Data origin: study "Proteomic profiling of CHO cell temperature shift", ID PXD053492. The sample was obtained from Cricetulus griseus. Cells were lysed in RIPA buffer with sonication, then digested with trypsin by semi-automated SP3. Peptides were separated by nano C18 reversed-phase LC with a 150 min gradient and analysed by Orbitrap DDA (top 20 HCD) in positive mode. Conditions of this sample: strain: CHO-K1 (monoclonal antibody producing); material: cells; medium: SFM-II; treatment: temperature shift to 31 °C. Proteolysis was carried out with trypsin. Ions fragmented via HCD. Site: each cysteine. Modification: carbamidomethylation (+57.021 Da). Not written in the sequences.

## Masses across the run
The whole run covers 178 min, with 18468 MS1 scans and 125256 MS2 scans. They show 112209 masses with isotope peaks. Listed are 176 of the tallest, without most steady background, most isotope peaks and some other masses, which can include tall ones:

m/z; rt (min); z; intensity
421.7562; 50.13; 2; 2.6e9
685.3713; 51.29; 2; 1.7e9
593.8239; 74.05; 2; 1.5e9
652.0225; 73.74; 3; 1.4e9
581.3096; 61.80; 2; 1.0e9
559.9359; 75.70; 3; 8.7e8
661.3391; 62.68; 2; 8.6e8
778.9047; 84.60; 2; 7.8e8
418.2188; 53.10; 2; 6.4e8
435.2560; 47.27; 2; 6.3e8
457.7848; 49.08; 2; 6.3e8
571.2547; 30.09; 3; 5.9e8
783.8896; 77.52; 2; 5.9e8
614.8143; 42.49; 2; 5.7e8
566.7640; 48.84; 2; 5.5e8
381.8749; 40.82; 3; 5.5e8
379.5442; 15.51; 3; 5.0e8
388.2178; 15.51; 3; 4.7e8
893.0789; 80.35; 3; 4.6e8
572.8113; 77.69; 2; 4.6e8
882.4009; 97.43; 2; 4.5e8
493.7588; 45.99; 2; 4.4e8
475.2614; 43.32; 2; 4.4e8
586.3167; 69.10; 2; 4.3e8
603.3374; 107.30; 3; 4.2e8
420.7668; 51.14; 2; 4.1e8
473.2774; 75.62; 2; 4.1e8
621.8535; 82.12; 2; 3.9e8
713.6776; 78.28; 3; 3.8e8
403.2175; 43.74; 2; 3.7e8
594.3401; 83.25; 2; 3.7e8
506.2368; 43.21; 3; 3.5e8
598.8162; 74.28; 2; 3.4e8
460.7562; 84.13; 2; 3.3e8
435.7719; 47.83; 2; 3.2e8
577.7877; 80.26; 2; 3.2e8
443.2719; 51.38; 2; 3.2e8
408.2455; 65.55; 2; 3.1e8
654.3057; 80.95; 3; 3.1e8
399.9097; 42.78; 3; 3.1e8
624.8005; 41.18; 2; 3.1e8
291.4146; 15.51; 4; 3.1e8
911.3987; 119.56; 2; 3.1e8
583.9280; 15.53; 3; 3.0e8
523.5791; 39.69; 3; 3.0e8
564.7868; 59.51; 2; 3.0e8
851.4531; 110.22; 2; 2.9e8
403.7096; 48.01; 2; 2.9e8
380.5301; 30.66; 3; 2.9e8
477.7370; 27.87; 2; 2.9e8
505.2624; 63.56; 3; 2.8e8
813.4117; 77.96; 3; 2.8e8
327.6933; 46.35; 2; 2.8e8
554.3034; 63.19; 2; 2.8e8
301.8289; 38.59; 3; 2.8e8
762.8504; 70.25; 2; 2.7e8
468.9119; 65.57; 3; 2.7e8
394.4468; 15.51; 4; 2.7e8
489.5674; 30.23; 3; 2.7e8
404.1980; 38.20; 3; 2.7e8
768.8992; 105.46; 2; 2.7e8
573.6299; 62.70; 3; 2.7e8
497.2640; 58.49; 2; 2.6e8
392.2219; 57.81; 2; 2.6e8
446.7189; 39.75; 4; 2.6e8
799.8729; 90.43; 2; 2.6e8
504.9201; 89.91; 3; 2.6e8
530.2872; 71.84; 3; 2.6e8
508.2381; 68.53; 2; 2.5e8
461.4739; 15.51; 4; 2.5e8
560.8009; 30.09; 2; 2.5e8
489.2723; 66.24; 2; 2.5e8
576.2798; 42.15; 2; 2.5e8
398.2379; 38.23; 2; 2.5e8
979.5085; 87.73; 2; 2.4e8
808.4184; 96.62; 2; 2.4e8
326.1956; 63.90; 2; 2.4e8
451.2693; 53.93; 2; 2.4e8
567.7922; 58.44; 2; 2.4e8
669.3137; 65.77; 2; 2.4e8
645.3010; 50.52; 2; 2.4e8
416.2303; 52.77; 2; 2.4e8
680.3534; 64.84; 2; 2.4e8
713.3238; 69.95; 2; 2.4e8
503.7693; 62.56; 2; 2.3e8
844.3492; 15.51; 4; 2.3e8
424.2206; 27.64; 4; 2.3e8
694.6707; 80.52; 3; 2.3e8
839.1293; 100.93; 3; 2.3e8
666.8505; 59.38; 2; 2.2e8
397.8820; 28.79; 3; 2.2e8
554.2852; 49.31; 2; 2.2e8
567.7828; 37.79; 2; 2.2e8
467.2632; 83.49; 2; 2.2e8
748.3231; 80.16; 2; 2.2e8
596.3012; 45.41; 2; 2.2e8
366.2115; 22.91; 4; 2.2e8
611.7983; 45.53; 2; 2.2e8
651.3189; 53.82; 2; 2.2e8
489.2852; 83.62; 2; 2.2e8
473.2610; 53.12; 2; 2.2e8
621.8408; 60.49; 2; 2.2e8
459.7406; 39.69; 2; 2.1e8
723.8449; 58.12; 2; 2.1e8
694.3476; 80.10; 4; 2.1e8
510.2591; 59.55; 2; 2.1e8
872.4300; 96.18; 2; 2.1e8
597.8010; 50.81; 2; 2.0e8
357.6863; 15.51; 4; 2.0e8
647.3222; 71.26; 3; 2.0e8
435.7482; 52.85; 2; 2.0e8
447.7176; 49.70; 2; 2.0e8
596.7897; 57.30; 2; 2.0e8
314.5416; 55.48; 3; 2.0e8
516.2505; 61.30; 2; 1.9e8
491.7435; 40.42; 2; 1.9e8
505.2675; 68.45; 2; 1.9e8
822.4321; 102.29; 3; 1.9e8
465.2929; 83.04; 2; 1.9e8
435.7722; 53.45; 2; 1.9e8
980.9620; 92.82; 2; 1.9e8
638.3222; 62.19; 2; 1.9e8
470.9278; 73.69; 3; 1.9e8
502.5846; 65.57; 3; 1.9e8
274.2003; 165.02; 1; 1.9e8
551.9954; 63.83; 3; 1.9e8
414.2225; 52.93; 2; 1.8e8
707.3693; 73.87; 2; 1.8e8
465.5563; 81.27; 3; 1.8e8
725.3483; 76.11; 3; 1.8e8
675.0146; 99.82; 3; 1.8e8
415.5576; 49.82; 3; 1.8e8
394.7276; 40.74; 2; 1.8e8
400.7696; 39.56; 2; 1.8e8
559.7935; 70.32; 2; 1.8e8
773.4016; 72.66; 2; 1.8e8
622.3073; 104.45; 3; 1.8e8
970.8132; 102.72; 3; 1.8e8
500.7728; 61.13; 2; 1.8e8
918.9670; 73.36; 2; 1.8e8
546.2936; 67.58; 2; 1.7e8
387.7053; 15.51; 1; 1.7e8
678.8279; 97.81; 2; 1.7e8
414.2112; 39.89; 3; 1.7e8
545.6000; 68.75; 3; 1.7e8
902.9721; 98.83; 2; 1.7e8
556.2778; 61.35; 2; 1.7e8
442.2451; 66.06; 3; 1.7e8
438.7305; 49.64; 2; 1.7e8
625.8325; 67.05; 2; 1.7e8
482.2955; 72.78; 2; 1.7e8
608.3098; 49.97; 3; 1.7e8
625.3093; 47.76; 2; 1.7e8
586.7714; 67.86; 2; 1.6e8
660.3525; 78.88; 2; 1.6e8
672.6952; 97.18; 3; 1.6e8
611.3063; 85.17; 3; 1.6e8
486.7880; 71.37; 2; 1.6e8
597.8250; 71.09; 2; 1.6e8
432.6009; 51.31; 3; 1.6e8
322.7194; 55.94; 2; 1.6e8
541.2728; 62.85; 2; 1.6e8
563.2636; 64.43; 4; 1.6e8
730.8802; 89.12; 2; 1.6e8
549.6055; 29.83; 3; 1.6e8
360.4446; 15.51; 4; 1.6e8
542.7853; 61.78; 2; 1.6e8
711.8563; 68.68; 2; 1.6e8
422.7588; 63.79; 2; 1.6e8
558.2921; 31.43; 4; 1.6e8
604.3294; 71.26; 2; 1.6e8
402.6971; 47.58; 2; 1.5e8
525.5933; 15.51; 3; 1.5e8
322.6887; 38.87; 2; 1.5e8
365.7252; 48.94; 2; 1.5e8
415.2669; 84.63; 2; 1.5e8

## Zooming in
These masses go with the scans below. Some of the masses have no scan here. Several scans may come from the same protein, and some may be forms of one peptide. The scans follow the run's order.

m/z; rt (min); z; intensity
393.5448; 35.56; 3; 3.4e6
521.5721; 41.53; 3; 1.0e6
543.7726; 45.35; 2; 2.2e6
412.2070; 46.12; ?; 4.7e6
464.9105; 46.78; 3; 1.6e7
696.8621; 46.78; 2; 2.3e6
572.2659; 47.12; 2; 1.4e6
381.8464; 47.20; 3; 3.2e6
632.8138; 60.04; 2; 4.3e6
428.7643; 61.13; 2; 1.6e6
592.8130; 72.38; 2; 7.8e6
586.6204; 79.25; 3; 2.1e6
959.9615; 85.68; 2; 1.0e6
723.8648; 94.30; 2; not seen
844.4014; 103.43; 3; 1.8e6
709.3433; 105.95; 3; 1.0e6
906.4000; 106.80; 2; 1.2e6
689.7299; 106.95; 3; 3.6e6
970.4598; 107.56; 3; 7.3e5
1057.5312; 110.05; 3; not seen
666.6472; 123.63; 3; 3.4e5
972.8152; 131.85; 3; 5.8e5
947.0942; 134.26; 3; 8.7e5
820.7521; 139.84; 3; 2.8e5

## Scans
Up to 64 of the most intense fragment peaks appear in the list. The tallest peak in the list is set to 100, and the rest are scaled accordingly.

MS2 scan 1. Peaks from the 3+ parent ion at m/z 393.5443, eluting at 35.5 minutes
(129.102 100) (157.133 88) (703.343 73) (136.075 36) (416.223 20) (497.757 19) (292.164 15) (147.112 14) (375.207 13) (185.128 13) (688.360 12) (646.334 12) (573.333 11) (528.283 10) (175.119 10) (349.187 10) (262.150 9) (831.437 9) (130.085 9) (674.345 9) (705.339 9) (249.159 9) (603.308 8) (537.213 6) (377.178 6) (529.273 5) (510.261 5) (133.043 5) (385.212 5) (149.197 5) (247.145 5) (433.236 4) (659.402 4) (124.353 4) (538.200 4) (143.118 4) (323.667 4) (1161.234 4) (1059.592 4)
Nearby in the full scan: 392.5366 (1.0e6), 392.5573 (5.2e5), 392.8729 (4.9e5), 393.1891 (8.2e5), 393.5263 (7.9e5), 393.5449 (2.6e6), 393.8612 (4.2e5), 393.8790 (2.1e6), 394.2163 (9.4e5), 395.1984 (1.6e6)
Suggested sequence: AIYKGPSSPMK - near certain, 99%
Assignments: 147.112 -> y1, 375.207 -> y3, 323.667 -> y6++, 703.343 -> y7, 831.437 -> y8, 416.223 -> y8++, 497.757 -> y9++, 185.128 -> b2, 129.102 -> y1-H2O, 130.085 -> y1-NH3, 157.133 -> a2, 292.164 -> internal-YK, 349.187 -> internal-YKG, 136.075 -> immonium Y

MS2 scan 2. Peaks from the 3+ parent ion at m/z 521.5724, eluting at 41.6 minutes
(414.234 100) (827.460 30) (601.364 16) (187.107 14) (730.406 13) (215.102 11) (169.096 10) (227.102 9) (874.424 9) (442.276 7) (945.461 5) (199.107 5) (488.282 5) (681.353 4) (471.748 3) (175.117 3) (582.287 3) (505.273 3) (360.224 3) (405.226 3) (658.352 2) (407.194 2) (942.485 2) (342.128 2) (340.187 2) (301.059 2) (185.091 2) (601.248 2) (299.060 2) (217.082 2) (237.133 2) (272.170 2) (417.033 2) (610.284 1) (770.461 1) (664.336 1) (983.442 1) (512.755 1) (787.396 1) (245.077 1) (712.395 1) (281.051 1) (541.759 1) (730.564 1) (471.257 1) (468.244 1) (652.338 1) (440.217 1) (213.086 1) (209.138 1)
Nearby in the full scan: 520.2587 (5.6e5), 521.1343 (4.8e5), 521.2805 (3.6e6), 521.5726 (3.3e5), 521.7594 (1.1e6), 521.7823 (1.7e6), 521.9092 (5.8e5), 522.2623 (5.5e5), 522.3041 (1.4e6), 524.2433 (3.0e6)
Suggested sequence: DEVHVSDEFSKDR - very likely, 90%
Assignments: 175.117 -> y1, 505.273 -> y4, 652.338 -> y5, 983.442 -> y8, 541.759 -> y9++, 610.284 -> y10++, 407.194 -> y10+++, 440.217 -> y11+++, 245.077 -> b2, 217.082 -> a2

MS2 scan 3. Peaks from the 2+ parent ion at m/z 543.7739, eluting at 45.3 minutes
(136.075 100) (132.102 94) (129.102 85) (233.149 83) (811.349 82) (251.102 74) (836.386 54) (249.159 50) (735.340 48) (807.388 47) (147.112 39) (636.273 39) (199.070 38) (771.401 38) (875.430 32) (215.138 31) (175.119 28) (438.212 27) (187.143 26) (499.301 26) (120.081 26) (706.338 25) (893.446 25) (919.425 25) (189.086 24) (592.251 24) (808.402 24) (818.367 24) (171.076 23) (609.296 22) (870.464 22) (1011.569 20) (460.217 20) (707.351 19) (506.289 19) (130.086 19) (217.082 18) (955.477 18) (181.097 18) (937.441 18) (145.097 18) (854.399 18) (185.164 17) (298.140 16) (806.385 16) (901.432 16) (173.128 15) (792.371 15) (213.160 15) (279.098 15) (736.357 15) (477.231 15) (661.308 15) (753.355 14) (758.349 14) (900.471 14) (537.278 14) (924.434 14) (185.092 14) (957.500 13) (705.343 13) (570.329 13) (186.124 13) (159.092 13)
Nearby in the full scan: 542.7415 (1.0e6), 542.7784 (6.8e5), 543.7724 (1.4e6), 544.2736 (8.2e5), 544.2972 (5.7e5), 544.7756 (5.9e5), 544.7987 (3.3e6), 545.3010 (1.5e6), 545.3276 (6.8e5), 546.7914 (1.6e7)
Suggested sequence: ESVNSHVTTL - near certain, 99%
Assignments: 132.102 -> y1, 233.149 -> y2, 570.329 -> y5, 771.401 -> y7, 870.464 -> y8, 957.500 -> y9, 217.082 -> b2, 753.355 -> b7, 854.399 -> b8, 215.138 -> y2-H2O, 199.070 -> b2-H2O, 298.140 -> b3-H2O, 636.273 -> b6-H2O, 735.340 -> b7-H2O, 836.386 -> b8-H2O, 937.441 -> b9-H2O, 189.086 -> a2, 438.212 -> internal-VNSH

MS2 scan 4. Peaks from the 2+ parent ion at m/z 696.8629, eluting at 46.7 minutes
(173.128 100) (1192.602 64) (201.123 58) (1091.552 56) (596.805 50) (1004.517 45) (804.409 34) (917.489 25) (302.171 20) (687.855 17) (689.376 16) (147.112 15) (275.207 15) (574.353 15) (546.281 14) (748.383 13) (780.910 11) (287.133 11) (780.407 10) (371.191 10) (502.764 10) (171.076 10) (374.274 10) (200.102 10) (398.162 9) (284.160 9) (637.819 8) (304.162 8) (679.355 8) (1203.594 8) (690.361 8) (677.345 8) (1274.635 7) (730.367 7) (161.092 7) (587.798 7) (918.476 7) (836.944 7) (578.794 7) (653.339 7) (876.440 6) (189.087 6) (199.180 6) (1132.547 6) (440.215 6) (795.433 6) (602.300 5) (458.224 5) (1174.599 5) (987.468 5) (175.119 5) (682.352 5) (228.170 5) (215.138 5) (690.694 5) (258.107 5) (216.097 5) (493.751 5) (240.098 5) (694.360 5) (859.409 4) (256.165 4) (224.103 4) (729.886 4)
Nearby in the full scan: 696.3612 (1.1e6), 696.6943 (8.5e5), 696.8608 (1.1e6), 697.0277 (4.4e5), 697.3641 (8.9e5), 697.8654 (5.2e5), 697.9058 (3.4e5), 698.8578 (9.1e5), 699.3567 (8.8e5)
Suggested sequence: SLTSSLDDAEVKK - near certain, 99%
Assignments: 147.112 -> y1, 275.207 -> y2, 374.274 -> y3, 574.353 -> y5, 689.376 -> y6, 804.409 -> y7, 917.489 -> y8, 1004.517 -> y9, 502.764 -> y9++, 1091.552 -> y10, 546.281 -> y10++, 1192.602 -> y11, 596.805 -> y11++, 653.339 -> y12++, 201.123 -> b2, 302.171 -> b3, 1174.599 -> y11-H2O, 587.798 -> y11-H2O++, 284.160 -> b3-H2O, 371.191 -> b4-H2O, 458.224 -> b5-H2O, 173.128 -> a2, 687.855 -> parent-H2O++, 161.092 -> internal-TS-CO, 171.076 -> internal-TS-H2O, 189.087 -> internal-TS, 215.138 -> internal-LT, 228.170 -> internal-VK

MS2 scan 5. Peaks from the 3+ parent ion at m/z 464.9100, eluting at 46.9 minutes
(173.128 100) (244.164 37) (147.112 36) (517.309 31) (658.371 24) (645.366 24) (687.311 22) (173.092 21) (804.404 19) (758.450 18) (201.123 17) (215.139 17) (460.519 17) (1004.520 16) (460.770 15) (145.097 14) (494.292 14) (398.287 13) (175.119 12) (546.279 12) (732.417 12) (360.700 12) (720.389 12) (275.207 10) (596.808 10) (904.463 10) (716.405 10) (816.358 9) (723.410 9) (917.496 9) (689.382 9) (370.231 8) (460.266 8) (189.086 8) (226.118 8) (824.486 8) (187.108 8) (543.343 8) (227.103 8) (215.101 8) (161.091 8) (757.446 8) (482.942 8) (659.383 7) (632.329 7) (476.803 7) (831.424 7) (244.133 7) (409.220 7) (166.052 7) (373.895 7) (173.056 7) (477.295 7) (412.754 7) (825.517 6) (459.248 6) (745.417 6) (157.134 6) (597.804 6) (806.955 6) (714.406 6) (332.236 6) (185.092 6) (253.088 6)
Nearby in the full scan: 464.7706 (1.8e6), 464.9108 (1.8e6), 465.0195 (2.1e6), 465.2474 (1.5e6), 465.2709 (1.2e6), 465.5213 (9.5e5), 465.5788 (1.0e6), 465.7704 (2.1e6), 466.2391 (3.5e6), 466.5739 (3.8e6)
Same neutral mass as scan 4, in a different charge state and at about the same time. The peaks in common include that scan's y1, y2, y6, y7, y8, y9, y10++ and y11++.
Suggested sequence: SLTSSLDDAEVKK - near certain, 99%
Assignments: 147.112 -> y1, 275.207 -> y2, 689.382 -> y6, 804.404 -> y7, 917.496 -> y8, 459.248 -> y8++, 1004.520 -> y9, 546.279 -> y10++, 596.808 -> y11++, 201.123 -> b2, 173.128 -> a2

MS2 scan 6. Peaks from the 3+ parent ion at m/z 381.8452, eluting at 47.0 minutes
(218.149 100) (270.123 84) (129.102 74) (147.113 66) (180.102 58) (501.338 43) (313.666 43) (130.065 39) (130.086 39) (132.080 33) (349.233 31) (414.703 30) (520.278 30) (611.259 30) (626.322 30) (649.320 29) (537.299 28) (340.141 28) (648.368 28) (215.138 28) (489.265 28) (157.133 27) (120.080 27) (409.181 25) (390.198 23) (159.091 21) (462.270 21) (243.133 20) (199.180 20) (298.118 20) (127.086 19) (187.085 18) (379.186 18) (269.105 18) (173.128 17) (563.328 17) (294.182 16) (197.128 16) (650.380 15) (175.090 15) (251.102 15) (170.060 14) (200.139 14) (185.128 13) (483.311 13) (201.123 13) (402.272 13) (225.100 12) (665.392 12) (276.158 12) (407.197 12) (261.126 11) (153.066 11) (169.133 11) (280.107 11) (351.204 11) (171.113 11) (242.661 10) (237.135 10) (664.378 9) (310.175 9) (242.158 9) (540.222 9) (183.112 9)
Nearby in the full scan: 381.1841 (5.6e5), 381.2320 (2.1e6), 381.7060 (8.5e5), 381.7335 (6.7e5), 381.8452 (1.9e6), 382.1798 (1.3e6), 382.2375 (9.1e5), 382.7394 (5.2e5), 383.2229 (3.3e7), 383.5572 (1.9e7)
Suggested sequence: EWAMHVGDAK - near certain, 99%
Assignments: 147.113 -> y1, 218.149 -> y2, 390.198 -> y4, 489.265 -> y5, 626.322 -> y6, 313.666 -> y6++, 379.186 -> y7++, 414.703 -> y8++, 129.102 -> y1-H2O, 130.086 -> y1-NH3, 200.139 -> y2-H2O, 201.123 -> y2-NH3, 298.118 -> b2-H2O, 340.141 -> internal-AMH, 409.181 -> internal-HVGD, 159.091 -> immonium W

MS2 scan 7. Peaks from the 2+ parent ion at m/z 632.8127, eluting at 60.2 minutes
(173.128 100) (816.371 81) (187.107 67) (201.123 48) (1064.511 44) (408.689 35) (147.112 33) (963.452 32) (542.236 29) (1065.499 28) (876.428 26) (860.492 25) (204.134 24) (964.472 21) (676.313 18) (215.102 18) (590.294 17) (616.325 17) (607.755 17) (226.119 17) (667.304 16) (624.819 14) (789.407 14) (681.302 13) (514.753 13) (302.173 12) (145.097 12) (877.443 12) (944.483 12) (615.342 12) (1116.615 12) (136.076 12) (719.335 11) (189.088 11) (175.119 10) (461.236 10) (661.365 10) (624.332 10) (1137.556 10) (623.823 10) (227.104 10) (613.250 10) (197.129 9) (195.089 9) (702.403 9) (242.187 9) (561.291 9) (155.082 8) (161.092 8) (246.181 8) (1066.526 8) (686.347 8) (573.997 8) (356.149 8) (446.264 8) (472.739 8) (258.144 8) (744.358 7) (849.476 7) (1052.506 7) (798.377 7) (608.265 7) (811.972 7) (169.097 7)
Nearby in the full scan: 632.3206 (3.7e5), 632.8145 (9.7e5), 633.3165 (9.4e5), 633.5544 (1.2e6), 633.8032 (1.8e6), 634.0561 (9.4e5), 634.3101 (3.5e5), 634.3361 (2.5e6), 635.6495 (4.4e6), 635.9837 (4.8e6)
Relative to scan 5, the neutral mass is about 128.10 Da lighter. Recurring here: scan 5's b2 and y1. Shifted by that mass: that scan's y6 to 561.291 (y5 here), y7 to 676.313 (y6 here), y8 to 789.407 (y7 here), y9 to 876.428 (y8 here).
Suggested sequence: SLTSSLDDAEVK - near certain, 99%
Assignments: 147.112 -> y1, 246.181 -> y2, 446.264 -> y4, 561.291 -> y5, 676.313 -> y6, 789.407 -> y7, 876.428 -> y8, 963.452 -> y9, 1064.511 -> y10, 201.123 -> b2, 302.173 -> b3, 173.128 -> a2

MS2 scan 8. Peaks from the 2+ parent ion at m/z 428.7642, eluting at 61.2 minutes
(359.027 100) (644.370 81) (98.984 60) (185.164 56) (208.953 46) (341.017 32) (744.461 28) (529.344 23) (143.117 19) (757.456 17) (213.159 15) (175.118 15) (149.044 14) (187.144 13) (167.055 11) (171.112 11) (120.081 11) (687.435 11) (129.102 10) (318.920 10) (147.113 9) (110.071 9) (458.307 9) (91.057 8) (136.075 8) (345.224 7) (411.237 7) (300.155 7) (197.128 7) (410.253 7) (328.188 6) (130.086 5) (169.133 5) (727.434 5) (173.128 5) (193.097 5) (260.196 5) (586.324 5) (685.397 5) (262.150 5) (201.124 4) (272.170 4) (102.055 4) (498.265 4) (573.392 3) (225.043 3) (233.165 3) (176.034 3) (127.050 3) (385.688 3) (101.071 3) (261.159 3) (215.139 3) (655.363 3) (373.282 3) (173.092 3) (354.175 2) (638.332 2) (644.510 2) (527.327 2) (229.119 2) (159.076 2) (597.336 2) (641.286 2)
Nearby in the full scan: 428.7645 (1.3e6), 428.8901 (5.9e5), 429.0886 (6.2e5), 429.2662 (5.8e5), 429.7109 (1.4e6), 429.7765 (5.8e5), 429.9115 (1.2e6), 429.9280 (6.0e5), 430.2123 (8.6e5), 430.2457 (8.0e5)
Suggested sequence: VLDALVAR - near certain, 99%
Assignments: 175.118 -> y1, 345.224 -> y3, 458.307 -> y4, 529.344 -> y5, 644.370 -> y6, 757.456 -> y7, 213.159 -> b2, 328.188 -> b3, 185.164 -> a2, 300.155 -> internal-LDA

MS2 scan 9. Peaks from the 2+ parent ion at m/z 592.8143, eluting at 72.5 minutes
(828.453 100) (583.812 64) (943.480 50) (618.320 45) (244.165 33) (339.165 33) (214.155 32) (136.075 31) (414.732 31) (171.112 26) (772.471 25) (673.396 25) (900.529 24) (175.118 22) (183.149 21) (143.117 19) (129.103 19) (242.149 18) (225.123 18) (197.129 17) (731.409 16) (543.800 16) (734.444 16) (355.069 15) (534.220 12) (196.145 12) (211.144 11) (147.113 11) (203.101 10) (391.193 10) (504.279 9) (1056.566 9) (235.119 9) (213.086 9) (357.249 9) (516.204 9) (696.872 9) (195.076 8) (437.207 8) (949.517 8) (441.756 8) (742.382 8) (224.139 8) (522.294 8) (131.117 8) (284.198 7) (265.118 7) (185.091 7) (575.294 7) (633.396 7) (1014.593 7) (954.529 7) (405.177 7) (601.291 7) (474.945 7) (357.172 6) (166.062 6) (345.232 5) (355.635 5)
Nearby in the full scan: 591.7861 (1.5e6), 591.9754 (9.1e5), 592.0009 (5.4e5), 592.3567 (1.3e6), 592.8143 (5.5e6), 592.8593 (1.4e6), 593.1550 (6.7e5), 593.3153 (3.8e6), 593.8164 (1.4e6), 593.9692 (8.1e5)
Suggested sequence: QLDPINLTDR - near certain, 99%
Assignments: 175.118 -> y1, 391.193 -> y3, 504.279 -> y4, 618.320 -> y5, 731.409 -> y6, 828.453 -> y7, 414.732 -> y7++, 943.480 -> y8, 1056.566 -> y9, 242.149 -> b2, 357.172 -> b3, 601.291 -> y5-NH3, 224.139 -> b2-H2O, 225.123 -> b2-NH3, 339.165 -> b3-H2O, 437.207 -> b4-NH3, 214.155 -> a2, 583.812 -> parent-H2O++, 183.149 -> internal-PI-CO, 185.091 -> internal-DP-CO, 211.144 -> internal-PI, 213.086 -> internal-DP
Likely co-fragmented peptide: ETGYTYILPK [z=2] - 147.113 -> y1, 244.165 -> y2, 357.249 -> y3, 633.396 -> y5, 734.444 -> y6, 954.529 -> y8

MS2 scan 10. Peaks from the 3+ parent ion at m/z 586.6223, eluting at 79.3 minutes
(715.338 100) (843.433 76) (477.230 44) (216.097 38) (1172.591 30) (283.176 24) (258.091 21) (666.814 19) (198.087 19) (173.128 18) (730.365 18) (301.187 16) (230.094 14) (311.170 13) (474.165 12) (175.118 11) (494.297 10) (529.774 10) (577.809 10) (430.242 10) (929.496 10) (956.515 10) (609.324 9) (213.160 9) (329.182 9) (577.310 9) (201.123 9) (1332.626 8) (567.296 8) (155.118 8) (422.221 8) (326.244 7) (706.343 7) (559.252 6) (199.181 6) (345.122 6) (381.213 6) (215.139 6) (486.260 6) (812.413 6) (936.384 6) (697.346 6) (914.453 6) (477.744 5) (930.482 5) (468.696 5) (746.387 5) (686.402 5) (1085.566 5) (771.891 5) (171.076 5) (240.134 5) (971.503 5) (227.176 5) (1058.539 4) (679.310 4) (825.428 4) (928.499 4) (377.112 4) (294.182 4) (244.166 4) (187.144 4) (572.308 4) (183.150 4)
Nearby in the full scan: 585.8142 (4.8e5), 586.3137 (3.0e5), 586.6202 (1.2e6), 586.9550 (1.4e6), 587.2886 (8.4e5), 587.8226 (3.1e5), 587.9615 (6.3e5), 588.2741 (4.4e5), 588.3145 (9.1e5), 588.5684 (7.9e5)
Suggested sequence: AGSLPCSELPHDLSFK - near certain, 99%
Assignments: 294.182 -> y2, 381.213 -> y3, 494.297 -> y4, 609.324 -> y5, 746.387 -> y6, 843.433 -> y7, 422.221 -> y7++, 956.515 -> y8, 1085.566 -> y9, 1172.591 -> y10, 1332.626 -> y11, 666.814 -> y11++, 715.338 -> y12++, 771.891 -> y13++, 216.097 -> b3, 329.182 -> b4, 825.428 -> y7-H2O, 706.343 -> y12-H2O++, 198.087 -> b3-H2O, 311.170 -> b4-H2O, 301.187 -> a4, 173.128 -> internal-SL-CO, 201.123 -> internal-SL, 230.094 -> internal-PC-CO, 258.091 -> internal-PC, 345.122 -> internal-PCS, 377.112 -> internal-CSE, 474.165 -> internal-PCSE

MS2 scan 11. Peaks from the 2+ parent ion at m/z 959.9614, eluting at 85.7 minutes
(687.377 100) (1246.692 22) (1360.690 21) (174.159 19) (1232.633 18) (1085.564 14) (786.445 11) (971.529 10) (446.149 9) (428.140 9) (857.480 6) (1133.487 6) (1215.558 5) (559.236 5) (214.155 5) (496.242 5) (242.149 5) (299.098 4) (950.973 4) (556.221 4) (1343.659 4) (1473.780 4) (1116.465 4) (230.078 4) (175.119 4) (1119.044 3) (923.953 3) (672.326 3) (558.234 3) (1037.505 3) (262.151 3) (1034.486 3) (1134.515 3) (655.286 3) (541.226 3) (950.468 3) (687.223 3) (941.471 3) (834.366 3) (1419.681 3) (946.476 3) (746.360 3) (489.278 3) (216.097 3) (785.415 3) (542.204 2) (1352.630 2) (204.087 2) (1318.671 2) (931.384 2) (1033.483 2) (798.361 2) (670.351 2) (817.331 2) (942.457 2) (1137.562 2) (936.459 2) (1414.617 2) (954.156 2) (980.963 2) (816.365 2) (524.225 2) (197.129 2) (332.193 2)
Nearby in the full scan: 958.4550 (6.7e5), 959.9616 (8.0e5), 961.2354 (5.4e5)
Suggested sequence: DNSEIQFNNAVPTNLSR - near certain, 99%
Assignments: 175.119 -> y1, 262.151 -> y2, 489.278 -> y4, 687.377 -> y6, 786.445 -> y7, 857.480 -> y8, 971.529 -> y9, 1085.564 -> y10, 1232.633 -> y11, 1360.690 -> y12, 1473.780 -> y13, 230.078 -> b2, 446.149 -> b4, 559.236 -> b5, 834.366 -> b7, 1133.487 -> b10, 670.351 -> y6-NH3, 1343.659 -> y12-NH3, 299.098 -> b3-H2O, 428.140 -> b4-H2O, 541.226 -> b5-H2O, 542.204 -> b5-NH3, 817.331 -> b7-NH3, 931.384 -> b8-NH3, 1116.465 -> b10-NH3, 950.973 -> parent-H2O++, 197.129 -> internal-VP, 214.155 -> internal-IQ-CO, 216.097 -> internal-TN, 242.149 -> internal-IQ

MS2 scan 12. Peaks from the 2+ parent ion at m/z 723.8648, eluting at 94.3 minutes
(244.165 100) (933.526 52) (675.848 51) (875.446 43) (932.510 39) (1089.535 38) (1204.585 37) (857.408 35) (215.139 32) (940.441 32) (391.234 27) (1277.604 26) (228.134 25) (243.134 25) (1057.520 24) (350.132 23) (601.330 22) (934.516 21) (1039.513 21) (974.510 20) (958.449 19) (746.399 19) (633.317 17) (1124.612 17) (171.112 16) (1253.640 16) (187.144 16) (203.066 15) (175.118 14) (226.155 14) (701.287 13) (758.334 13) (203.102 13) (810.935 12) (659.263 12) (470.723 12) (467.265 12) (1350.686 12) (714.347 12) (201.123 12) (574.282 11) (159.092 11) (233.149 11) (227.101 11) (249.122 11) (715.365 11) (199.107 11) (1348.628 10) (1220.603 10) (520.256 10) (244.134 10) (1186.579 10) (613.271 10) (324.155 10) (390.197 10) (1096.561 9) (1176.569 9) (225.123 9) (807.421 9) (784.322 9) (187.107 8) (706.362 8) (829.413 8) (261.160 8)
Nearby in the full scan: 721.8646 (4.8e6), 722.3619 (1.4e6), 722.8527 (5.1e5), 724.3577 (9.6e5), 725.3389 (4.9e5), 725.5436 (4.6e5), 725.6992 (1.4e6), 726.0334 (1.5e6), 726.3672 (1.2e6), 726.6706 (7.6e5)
Suggested sequence: IEFISSDTHELR - toss-up, 45%
Assignments: 175.118 -> y1, 857.408 -> y7, 1057.520 -> y9, 1204.585 -> y10, 243.134 -> b2, 390.197 -> b3, 1039.513 -> y9-H2O, 520.256 -> y9-H2O++, 1186.579 -> y10-H2O, 225.123 -> b2-H2O, 215.139 -> a2

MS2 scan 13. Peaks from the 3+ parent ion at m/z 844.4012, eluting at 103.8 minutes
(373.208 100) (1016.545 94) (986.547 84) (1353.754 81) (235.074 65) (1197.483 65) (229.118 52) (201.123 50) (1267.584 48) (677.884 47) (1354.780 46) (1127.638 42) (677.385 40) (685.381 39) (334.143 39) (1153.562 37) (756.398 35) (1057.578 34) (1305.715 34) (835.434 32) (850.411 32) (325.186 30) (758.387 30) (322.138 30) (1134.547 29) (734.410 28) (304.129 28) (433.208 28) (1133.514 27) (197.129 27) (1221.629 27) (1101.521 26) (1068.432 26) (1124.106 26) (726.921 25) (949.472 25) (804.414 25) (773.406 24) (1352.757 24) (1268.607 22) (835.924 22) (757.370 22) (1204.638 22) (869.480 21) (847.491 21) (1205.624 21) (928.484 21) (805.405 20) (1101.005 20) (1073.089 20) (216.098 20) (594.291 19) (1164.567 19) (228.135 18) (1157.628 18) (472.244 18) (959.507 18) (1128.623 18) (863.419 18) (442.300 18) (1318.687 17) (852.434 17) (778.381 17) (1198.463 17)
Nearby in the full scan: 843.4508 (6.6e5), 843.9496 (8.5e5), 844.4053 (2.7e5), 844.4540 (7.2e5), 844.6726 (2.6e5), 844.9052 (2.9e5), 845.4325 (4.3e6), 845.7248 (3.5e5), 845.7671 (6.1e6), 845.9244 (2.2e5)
Suggested sequence: DLCDGHLEGAEIGSTEITFIPEK - very likely, 90%
Assignments: 373.208 -> y3, 734.410 -> y6, 847.491 -> y7, 1221.629 -> y11, 229.118 -> b2, 1068.432 -> b10, 1197.483 -> b11, 959.507 -> y8-NH3, 201.123 -> a2

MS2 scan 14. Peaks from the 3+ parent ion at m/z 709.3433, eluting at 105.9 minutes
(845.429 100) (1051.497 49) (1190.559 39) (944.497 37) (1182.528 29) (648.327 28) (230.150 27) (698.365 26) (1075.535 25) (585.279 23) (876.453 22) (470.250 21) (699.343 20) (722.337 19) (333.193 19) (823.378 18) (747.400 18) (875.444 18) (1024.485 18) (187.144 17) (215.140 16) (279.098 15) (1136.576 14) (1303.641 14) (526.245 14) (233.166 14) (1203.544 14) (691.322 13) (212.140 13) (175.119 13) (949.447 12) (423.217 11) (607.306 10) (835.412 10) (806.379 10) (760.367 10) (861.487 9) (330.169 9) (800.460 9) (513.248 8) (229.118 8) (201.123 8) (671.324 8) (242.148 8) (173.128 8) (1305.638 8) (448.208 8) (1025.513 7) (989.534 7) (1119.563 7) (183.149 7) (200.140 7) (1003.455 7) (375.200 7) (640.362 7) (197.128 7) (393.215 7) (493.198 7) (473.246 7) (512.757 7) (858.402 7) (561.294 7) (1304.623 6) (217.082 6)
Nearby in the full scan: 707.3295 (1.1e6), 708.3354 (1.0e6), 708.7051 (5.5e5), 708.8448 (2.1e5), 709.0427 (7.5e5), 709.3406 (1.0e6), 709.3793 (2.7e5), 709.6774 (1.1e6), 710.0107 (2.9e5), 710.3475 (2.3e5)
Suggested sequence: TKYDVDTLDMVFLDHWK - near certain, 99%
Assignments: 333.193 -> y2, 470.250 -> y3, 585.279 -> y4, 698.365 -> y5, 845.429 -> y6, 423.217 -> y6++, 944.497 -> y7, 1075.535 -> y8, 1190.559 -> y9, 1303.641 -> y10, 760.367 -> y12++, 230.150 -> b2, 393.215 -> b3, 607.306 -> b5, 722.337 -> b6, 823.378 -> b7, 1051.497 -> b9, 526.245 -> b9++, 1182.528 -> b10, 858.402 -> y14-H2O++, 212.140 -> b2-H2O, 375.200 -> b3-H2O, 187.144 -> internal-TL-CO, 197.128 -> internal-TL-H2O, 201.123 -> internal-LD-CO, 215.140 -> internal-TL, 217.082 -> internal-DT, 229.118 -> internal-LD, 279.098 -> internal-YD, 513.248 -> internal-FLDH
Likely co-fragmented peptide: FPHPSQLDTLIQVSIESGR [z=3] - 175.119 -> y1, 561.294 -> y5, 648.327 -> y6, 747.400 -> y7, 1136.576 -> b10

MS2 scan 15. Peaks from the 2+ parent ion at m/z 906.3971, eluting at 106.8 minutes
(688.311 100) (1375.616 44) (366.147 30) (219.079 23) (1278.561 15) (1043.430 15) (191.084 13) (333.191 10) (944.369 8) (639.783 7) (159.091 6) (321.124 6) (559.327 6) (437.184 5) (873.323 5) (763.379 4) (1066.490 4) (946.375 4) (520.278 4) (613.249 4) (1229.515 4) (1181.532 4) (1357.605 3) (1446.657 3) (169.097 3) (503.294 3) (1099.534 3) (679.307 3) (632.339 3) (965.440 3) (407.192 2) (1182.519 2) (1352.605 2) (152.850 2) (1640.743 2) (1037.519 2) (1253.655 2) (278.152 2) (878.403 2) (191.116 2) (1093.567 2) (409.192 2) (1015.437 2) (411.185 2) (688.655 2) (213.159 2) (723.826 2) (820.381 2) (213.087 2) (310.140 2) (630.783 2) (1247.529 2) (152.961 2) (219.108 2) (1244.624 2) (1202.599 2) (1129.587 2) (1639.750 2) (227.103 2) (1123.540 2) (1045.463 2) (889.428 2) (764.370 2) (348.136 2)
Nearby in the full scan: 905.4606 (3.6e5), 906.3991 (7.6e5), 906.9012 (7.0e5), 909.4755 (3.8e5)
Suggested sequence: SMFAPPDTSDMEAVWK - near certain, 99%
Assignments: 333.191 -> y2, 503.294 -> y4, 632.339 -> y5, 763.379 -> y6, 878.403 -> y7, 965.440 -> y8, 1066.490 -> y9, 1278.561 -> y11, 639.783 -> y11++, 1375.616 -> y12, 688.311 -> y12++, 1446.657 -> y13, 723.826 -> y13++, 219.079 -> b2, 366.147 -> b3, 437.184 -> b4, 630.783 -> y11-H2O++, 1357.605 -> y12-H2O, 679.307 -> y12-H2O++, 348.136 -> b3-H2O, 191.084 -> a2, 409.192 -> a4, 169.097 -> internal-AP, 213.087 -> internal-PD, 310.140 -> internal-PPD, 411.185 -> internal-PPDT, 613.249 -> internal-PPDTSD, 159.091 -> immonium W

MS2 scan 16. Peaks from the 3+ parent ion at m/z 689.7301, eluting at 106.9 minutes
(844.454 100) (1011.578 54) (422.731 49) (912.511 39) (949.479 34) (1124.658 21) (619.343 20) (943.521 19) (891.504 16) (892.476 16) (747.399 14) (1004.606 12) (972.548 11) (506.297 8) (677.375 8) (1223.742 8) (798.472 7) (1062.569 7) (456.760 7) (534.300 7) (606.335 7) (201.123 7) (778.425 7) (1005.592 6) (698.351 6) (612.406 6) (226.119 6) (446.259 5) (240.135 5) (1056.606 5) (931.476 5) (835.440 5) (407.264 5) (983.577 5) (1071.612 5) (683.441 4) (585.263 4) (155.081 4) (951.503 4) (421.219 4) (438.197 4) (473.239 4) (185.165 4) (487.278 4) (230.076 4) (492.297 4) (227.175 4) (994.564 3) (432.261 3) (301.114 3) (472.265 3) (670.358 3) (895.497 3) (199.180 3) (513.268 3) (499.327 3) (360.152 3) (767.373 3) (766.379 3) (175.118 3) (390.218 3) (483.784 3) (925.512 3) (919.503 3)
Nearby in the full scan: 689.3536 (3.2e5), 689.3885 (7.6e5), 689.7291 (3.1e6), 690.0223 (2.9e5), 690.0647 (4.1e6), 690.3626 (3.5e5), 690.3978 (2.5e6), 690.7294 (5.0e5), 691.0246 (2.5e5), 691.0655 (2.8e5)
Suggested sequence: KGTVLLADNVIVPGAPDFLK - near certain, 99%
Assignments: 407.264 -> y3, 619.343 -> y5, 747.399 -> y7, 844.454 -> y8, 422.731 -> y8++, 943.521 -> y9, 472.265 -> y9++, 1056.606 -> y10, 499.327 -> b5, 612.406 -> b6, 683.441 -> b7, 798.472 -> b8, 912.511 -> b9, 456.760 -> b9++, 1011.578 -> b10, 506.297 -> b10++, 1124.658 -> b11, 1223.742 -> b12, 925.512 -> y9-H2O, 155.081 -> internal-PG, 199.180 -> internal-LL-CO, 201.123 -> internal-TV, 226.119 -> internal-PGA, 227.175 -> internal-LL, 230.076 -> internal-DN, 301.114 -> internal-ADN, 360.152 -> internal-PDF, 438.197 -> internal-PGAPD, 473.239 -> internal-PDFL, 585.263 -> internal-PGAPDF

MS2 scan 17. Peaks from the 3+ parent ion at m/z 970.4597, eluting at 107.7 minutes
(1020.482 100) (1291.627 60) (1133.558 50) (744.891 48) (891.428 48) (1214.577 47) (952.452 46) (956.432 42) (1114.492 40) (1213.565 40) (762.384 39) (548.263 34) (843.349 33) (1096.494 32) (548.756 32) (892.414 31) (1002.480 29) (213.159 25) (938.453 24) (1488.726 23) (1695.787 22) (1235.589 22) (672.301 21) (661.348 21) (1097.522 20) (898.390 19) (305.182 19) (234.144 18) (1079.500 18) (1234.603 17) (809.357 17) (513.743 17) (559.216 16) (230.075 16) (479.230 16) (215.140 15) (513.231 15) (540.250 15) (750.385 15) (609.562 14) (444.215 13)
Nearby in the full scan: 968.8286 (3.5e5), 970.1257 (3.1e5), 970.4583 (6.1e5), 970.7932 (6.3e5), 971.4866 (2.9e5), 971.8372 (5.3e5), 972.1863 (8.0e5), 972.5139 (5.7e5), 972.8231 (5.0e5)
Suggested sequence: EHEYLGNLSAVSSTEGTIEETLNEASK with an M+1 precursor - near certain, 99%
Assignments: 234.144 -> y2, 305.182 -> y3, 548.263 -> y5, 661.348 -> y6, 762.384 -> y7, 891.428 -> y8, 1020.482 -> y9, 1133.558 -> y10, 1234.603 -> y11, 1291.627 -> y12, 1695.787 -> y16, 559.216 -> b4, 672.301 -> b5, 843.349 -> b7, 956.432 -> b8, 1114.492 -> b10, 1213.565 -> b11, 809.357 -> b15++, 1002.480 -> y9-H2O, 938.453 -> b8-H2O, 513.231 -> b9-H2O++, 1096.494 -> b10-H2O, 548.756 -> b10-H2O++, 1214.577 -> b11 13C

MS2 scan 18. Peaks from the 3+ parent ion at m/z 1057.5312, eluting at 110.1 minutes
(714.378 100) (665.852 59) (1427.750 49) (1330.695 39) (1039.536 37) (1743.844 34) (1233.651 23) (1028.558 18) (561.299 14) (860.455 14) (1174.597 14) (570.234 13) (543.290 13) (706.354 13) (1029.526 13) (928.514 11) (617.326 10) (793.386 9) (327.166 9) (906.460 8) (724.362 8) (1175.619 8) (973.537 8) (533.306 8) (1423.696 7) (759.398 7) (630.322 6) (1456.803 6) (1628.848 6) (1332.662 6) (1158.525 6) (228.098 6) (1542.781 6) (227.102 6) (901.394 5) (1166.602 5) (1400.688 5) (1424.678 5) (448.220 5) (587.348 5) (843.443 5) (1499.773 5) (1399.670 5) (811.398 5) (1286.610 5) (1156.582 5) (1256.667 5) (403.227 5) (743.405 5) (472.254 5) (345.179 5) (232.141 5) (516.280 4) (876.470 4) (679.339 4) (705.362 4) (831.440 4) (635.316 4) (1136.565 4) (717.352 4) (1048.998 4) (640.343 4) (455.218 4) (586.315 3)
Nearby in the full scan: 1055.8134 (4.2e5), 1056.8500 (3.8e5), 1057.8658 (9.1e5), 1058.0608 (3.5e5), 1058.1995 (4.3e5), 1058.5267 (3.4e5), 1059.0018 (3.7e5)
Suggested sequence: SASVLQEKPSFPEVEDPPPYLTGDELLGR - near certain, 99%
Assignments: 232.141 -> y2, 587.348 -> y5, 759.398 -> y7, 860.455 -> y8, 973.537 -> y9, 1233.651 -> y11, 617.326 -> y11++, 1330.695 -> y12, 665.852 -> y12++, 1427.750 -> y13, 714.378 -> y13++, 1542.781 -> y14, 345.179 -> b4, 586.315 -> b6, 843.443 -> b8, 1174.597 -> b11, 1400.688 -> b13, 1499.773 -> b14, 1628.848 -> b15, 1743.844 -> b16, 705.362 -> y13-H2O++, 228.098 -> b3-H2O, 327.166 -> b4-H2O, 1156.582 -> b11-H2O, 227.102 -> internal-PE

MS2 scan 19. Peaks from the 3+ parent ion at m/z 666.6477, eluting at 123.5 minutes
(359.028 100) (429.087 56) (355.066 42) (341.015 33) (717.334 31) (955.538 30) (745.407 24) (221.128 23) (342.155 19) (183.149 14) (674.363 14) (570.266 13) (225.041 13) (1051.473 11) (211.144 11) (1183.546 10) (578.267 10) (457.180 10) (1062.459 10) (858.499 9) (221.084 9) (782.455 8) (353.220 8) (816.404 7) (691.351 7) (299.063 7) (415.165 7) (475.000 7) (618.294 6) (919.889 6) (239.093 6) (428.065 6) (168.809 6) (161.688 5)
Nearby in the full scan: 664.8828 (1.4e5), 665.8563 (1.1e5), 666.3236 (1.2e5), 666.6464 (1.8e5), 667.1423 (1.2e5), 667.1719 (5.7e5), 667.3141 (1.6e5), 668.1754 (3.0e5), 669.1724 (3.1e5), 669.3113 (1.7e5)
Compared with scan 14, the neutral mass is about 128.09 Da lighter. Moved by the same mass: scan 14's y3 to 342.155 (y2 here), y4 to 457.180 (y3 here), y5 to 570.266 (y4 here), y6 to 717.334 (y5 here), y7 to 816.404 (y6 here).
Suggested sequence: TKYDVDTLDMVFLDHW - very likely, 90%
Assignments: 342.155 -> y2, 457.180 -> y3, 570.266 -> y4, 717.334 -> y5, 816.404 -> y6, 1062.459 -> y8

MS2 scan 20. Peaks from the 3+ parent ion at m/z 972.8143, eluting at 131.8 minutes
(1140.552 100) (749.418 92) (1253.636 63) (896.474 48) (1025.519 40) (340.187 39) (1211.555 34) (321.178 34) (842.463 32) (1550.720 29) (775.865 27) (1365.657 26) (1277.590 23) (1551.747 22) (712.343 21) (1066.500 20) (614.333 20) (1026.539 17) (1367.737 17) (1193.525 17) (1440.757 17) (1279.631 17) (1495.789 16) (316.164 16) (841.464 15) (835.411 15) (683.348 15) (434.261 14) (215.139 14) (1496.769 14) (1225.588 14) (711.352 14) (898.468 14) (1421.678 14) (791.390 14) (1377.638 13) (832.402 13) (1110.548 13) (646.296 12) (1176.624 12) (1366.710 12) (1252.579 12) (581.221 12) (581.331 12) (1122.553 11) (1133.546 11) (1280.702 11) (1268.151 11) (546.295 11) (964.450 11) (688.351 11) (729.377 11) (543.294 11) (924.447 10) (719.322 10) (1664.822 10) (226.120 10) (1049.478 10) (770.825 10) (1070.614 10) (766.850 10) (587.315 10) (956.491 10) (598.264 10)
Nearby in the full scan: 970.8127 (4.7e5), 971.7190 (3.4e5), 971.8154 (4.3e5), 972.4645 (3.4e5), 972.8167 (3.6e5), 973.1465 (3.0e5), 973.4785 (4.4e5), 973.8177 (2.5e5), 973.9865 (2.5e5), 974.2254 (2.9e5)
Suggested sequence: IKESETFSDSSPIEIIDEFPAFISSK - near certain, 99%
Assignments: 321.178 -> y3, 434.261 -> y4, 581.331 -> y5, 749.418 -> y7, 896.474 -> y8, 1025.519 -> y9, 1140.552 -> y10, 1253.636 -> y11, 1366.710 -> y12, 1495.789 -> y13, 587.315 -> b5, 688.351 -> b6, 835.411 -> b7, 1211.555 -> b11, 1421.678 -> b13, 711.352 -> b13++, 1550.720 -> b14, 775.865 -> b14++, 832.402 -> b15++, 1122.553 -> y10-H2O, 1193.525 -> b11-H2O, 646.296 -> b12-NH3++, 766.850 -> b14-H2O++, 316.164 -> internal-FPA, 340.187 -> internal-PIE

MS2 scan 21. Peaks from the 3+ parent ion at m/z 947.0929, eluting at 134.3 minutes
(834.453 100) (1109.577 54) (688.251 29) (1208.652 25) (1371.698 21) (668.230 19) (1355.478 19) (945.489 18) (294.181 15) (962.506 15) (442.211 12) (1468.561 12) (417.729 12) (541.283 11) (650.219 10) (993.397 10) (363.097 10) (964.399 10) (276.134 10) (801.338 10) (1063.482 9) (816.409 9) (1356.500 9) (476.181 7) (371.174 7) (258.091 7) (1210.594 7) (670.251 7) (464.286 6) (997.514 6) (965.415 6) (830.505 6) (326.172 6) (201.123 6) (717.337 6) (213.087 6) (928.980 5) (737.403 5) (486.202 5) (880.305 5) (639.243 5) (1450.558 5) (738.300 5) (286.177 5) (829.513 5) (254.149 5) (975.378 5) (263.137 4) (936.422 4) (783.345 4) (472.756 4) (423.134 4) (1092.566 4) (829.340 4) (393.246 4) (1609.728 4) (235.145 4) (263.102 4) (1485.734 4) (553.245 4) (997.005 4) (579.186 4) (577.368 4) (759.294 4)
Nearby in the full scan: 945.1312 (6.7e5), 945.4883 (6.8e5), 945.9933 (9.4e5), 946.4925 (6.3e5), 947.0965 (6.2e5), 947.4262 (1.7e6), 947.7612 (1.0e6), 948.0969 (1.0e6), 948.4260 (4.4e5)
Suggested sequence: FDCSSAPDICSDLYVFQPCLAVFK - near certain, 99%
Assignments: 294.181 -> y2, 393.246 -> y3, 464.286 -> y4, 577.368 -> y5, 737.403 -> y6, 834.453 -> y7, 417.729 -> y7++, 962.506 -> y8, 1109.577 -> y9, 1208.652 -> y10, 1371.698 -> y11, 263.102 -> b2, 423.134 -> b3, 668.230 -> b6, 880.305 -> b8, 993.397 -> b9, 1355.478 -> b12, 1468.561 -> b13, 945.489 -> y8-NH3, 1092.566 -> y9-NH3, 579.186 -> b5-H2O, 650.219 -> b6-H2O, 975.378 -> b9-H2O, 1450.558 -> b13-H2O, 213.087 -> internal-PD, 235.145 -> internal-YV-CO, 258.091 -> internal-PC, 263.137 -> internal-YV, 276.134 -> internal-FQ, 326.172 -> internal-PDI, 363.097 -> internal-DCS, 371.174 -> internal-PCL, 442.211 -> internal-PCLA, 476.181 -> internal-DICS, 486.202 -> internal-PDIC, 541.283 -> internal-PCLAV

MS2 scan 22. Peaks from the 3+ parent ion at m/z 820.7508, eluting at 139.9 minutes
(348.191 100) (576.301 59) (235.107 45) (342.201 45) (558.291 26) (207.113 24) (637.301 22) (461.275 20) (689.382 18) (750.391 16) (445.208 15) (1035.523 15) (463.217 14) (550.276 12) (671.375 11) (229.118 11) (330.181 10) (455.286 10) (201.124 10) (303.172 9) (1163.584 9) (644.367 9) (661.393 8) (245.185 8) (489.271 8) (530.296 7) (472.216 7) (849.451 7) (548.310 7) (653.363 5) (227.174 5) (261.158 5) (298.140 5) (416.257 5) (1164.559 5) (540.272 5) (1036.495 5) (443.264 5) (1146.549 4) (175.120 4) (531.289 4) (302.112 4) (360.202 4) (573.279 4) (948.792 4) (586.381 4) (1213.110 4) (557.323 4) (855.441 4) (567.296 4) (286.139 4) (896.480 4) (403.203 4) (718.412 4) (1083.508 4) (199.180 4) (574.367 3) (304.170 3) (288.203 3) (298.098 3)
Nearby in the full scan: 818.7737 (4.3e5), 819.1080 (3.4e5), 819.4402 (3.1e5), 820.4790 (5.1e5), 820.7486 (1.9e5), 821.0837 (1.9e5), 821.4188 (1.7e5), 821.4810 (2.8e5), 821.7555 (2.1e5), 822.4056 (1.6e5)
Suggested sequence: AVWDVLGNLSEIQGEVLSFGGNR - very likely, 90%
Assignments: 175.120 -> y1, 403.203 -> y4, 550.276 -> y5, 637.301 -> y6, 750.391 -> y7, 849.451 -> y8, 1035.523 -> y10, 1163.584 -> y11, 472.216 -> b4, 855.441 -> b8, 1146.549 -> y11-NH3, 573.279 -> y11-H2O++

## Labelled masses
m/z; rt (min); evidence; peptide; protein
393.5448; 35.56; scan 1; AIYKGPSSPMK; Comt
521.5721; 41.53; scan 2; DEVHVSDEFSKDR; Rtn4
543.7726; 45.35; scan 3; ESVNSHVTTL; DnaJ homolog subfamily C member 10 (A0A061HZF8)
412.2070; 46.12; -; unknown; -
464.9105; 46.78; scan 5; SLTSSLDDAEVKK; Vapb
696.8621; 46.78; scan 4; SLTSSLDDAEVKK; Vapb
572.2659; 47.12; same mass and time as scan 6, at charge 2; EWAMHVGDAK; Comt
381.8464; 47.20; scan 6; EWAMHVGDAK; Comt
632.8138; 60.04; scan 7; SLTSSLDDAEVK; Vapb
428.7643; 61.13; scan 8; VLDALVAR; Trappc5
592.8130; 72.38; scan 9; QLDPINLTDR; RNA 3'-terminal phosphate cyclase (A0A9J7F9S2)
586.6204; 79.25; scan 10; AGSLPCSELPHDLSFK; Rtn4
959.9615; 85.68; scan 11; DNSEIQFNNAVPTNLSR; Mitochondrial tRNA methylthiotransferase CDK5RAP1 (A0A061I2F2)
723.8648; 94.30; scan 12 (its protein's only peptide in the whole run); IEFISSDTHELR (only a guess); Parp4, if the peptide is right (rests on one peptide)
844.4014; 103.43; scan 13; DLCDGHLEGAEIGSTEITFIPEK; RNA 3'-terminal phosphate cyclase (A0A9J7F9S2)
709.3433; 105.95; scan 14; TKYDVDTLDMVFLDHWK; Comt
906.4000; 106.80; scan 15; SMFAPPDTSDMEAVWK; Vapb
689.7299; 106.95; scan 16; KGTVLLADNVIVPGAPDFLK; Comt
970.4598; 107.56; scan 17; EHEYLGNLSAVSSTEGTIEETLNEASK with an M+1 precursor; Rtn4
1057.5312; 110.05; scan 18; SASVLQEKPSFPEVEDPPPYLTGDELLGR; Mitochondrial tRNA methylthiotransferase CDK5RAP1 (A0A061I2F2)
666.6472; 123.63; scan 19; TKYDVDTLDMVFLDHW; Comt
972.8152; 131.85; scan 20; IKESETFSDSSPIEIIDEFPAFISSK; Rtn4
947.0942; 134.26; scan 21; FDCSSAPDICSDLYVFQPCLAVFK; DnaJ homolog subfamily C member 10 (A0A061HZF8)
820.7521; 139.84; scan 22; AVWDVLGNLSEIQGEVLSFGGNR; Bag5

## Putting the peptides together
- Scans 1, 6, 14, 16 and 19: 5 peptides of Catechol O-methyltransferase (Comt, G3HEP7). These scans cover residues 81-90, 172-188, 206-225 and 254-264 of its 265 residues.
- Scans 2, 10, 17 and 20: 4 peptides of Reticulon (Rtn4, A0A8C2M971). These scans cover residues 238-264, 835-860, 889-904 and 910-922 of its 1172 residues.
- Scans 3 and 21: 2 peptides of DnaJ homolog subfamily C member 10 (H671_6g15452, A0A061HZF8). These scans cover residues 401-424 and 449-458 of its 838 residues.
- Scans 4, 5, 7 and 15: 3 peptides of Vesicle-associated membrane protein, associated protein B and C (Vapb, A0A3L7HJ29). These scans cover residues 92-107 and 156-168 of its 243 residues.
- Scans 9 and 13: 2 peptides of RNA 3'-terminal phosphate cyclase (LOC100760159, A0A9J7F9S2). These scans cover residues 61-83 and 177-186 of its 366 residues.
- Scans 11 and 18: 2 peptides of Mitochondrial tRNA methylthiotransferase CDK5RAP1 (H671_6g15521, A0A061I2F2). These scans cover residues 72-100 and 311-327 of its 722 residues.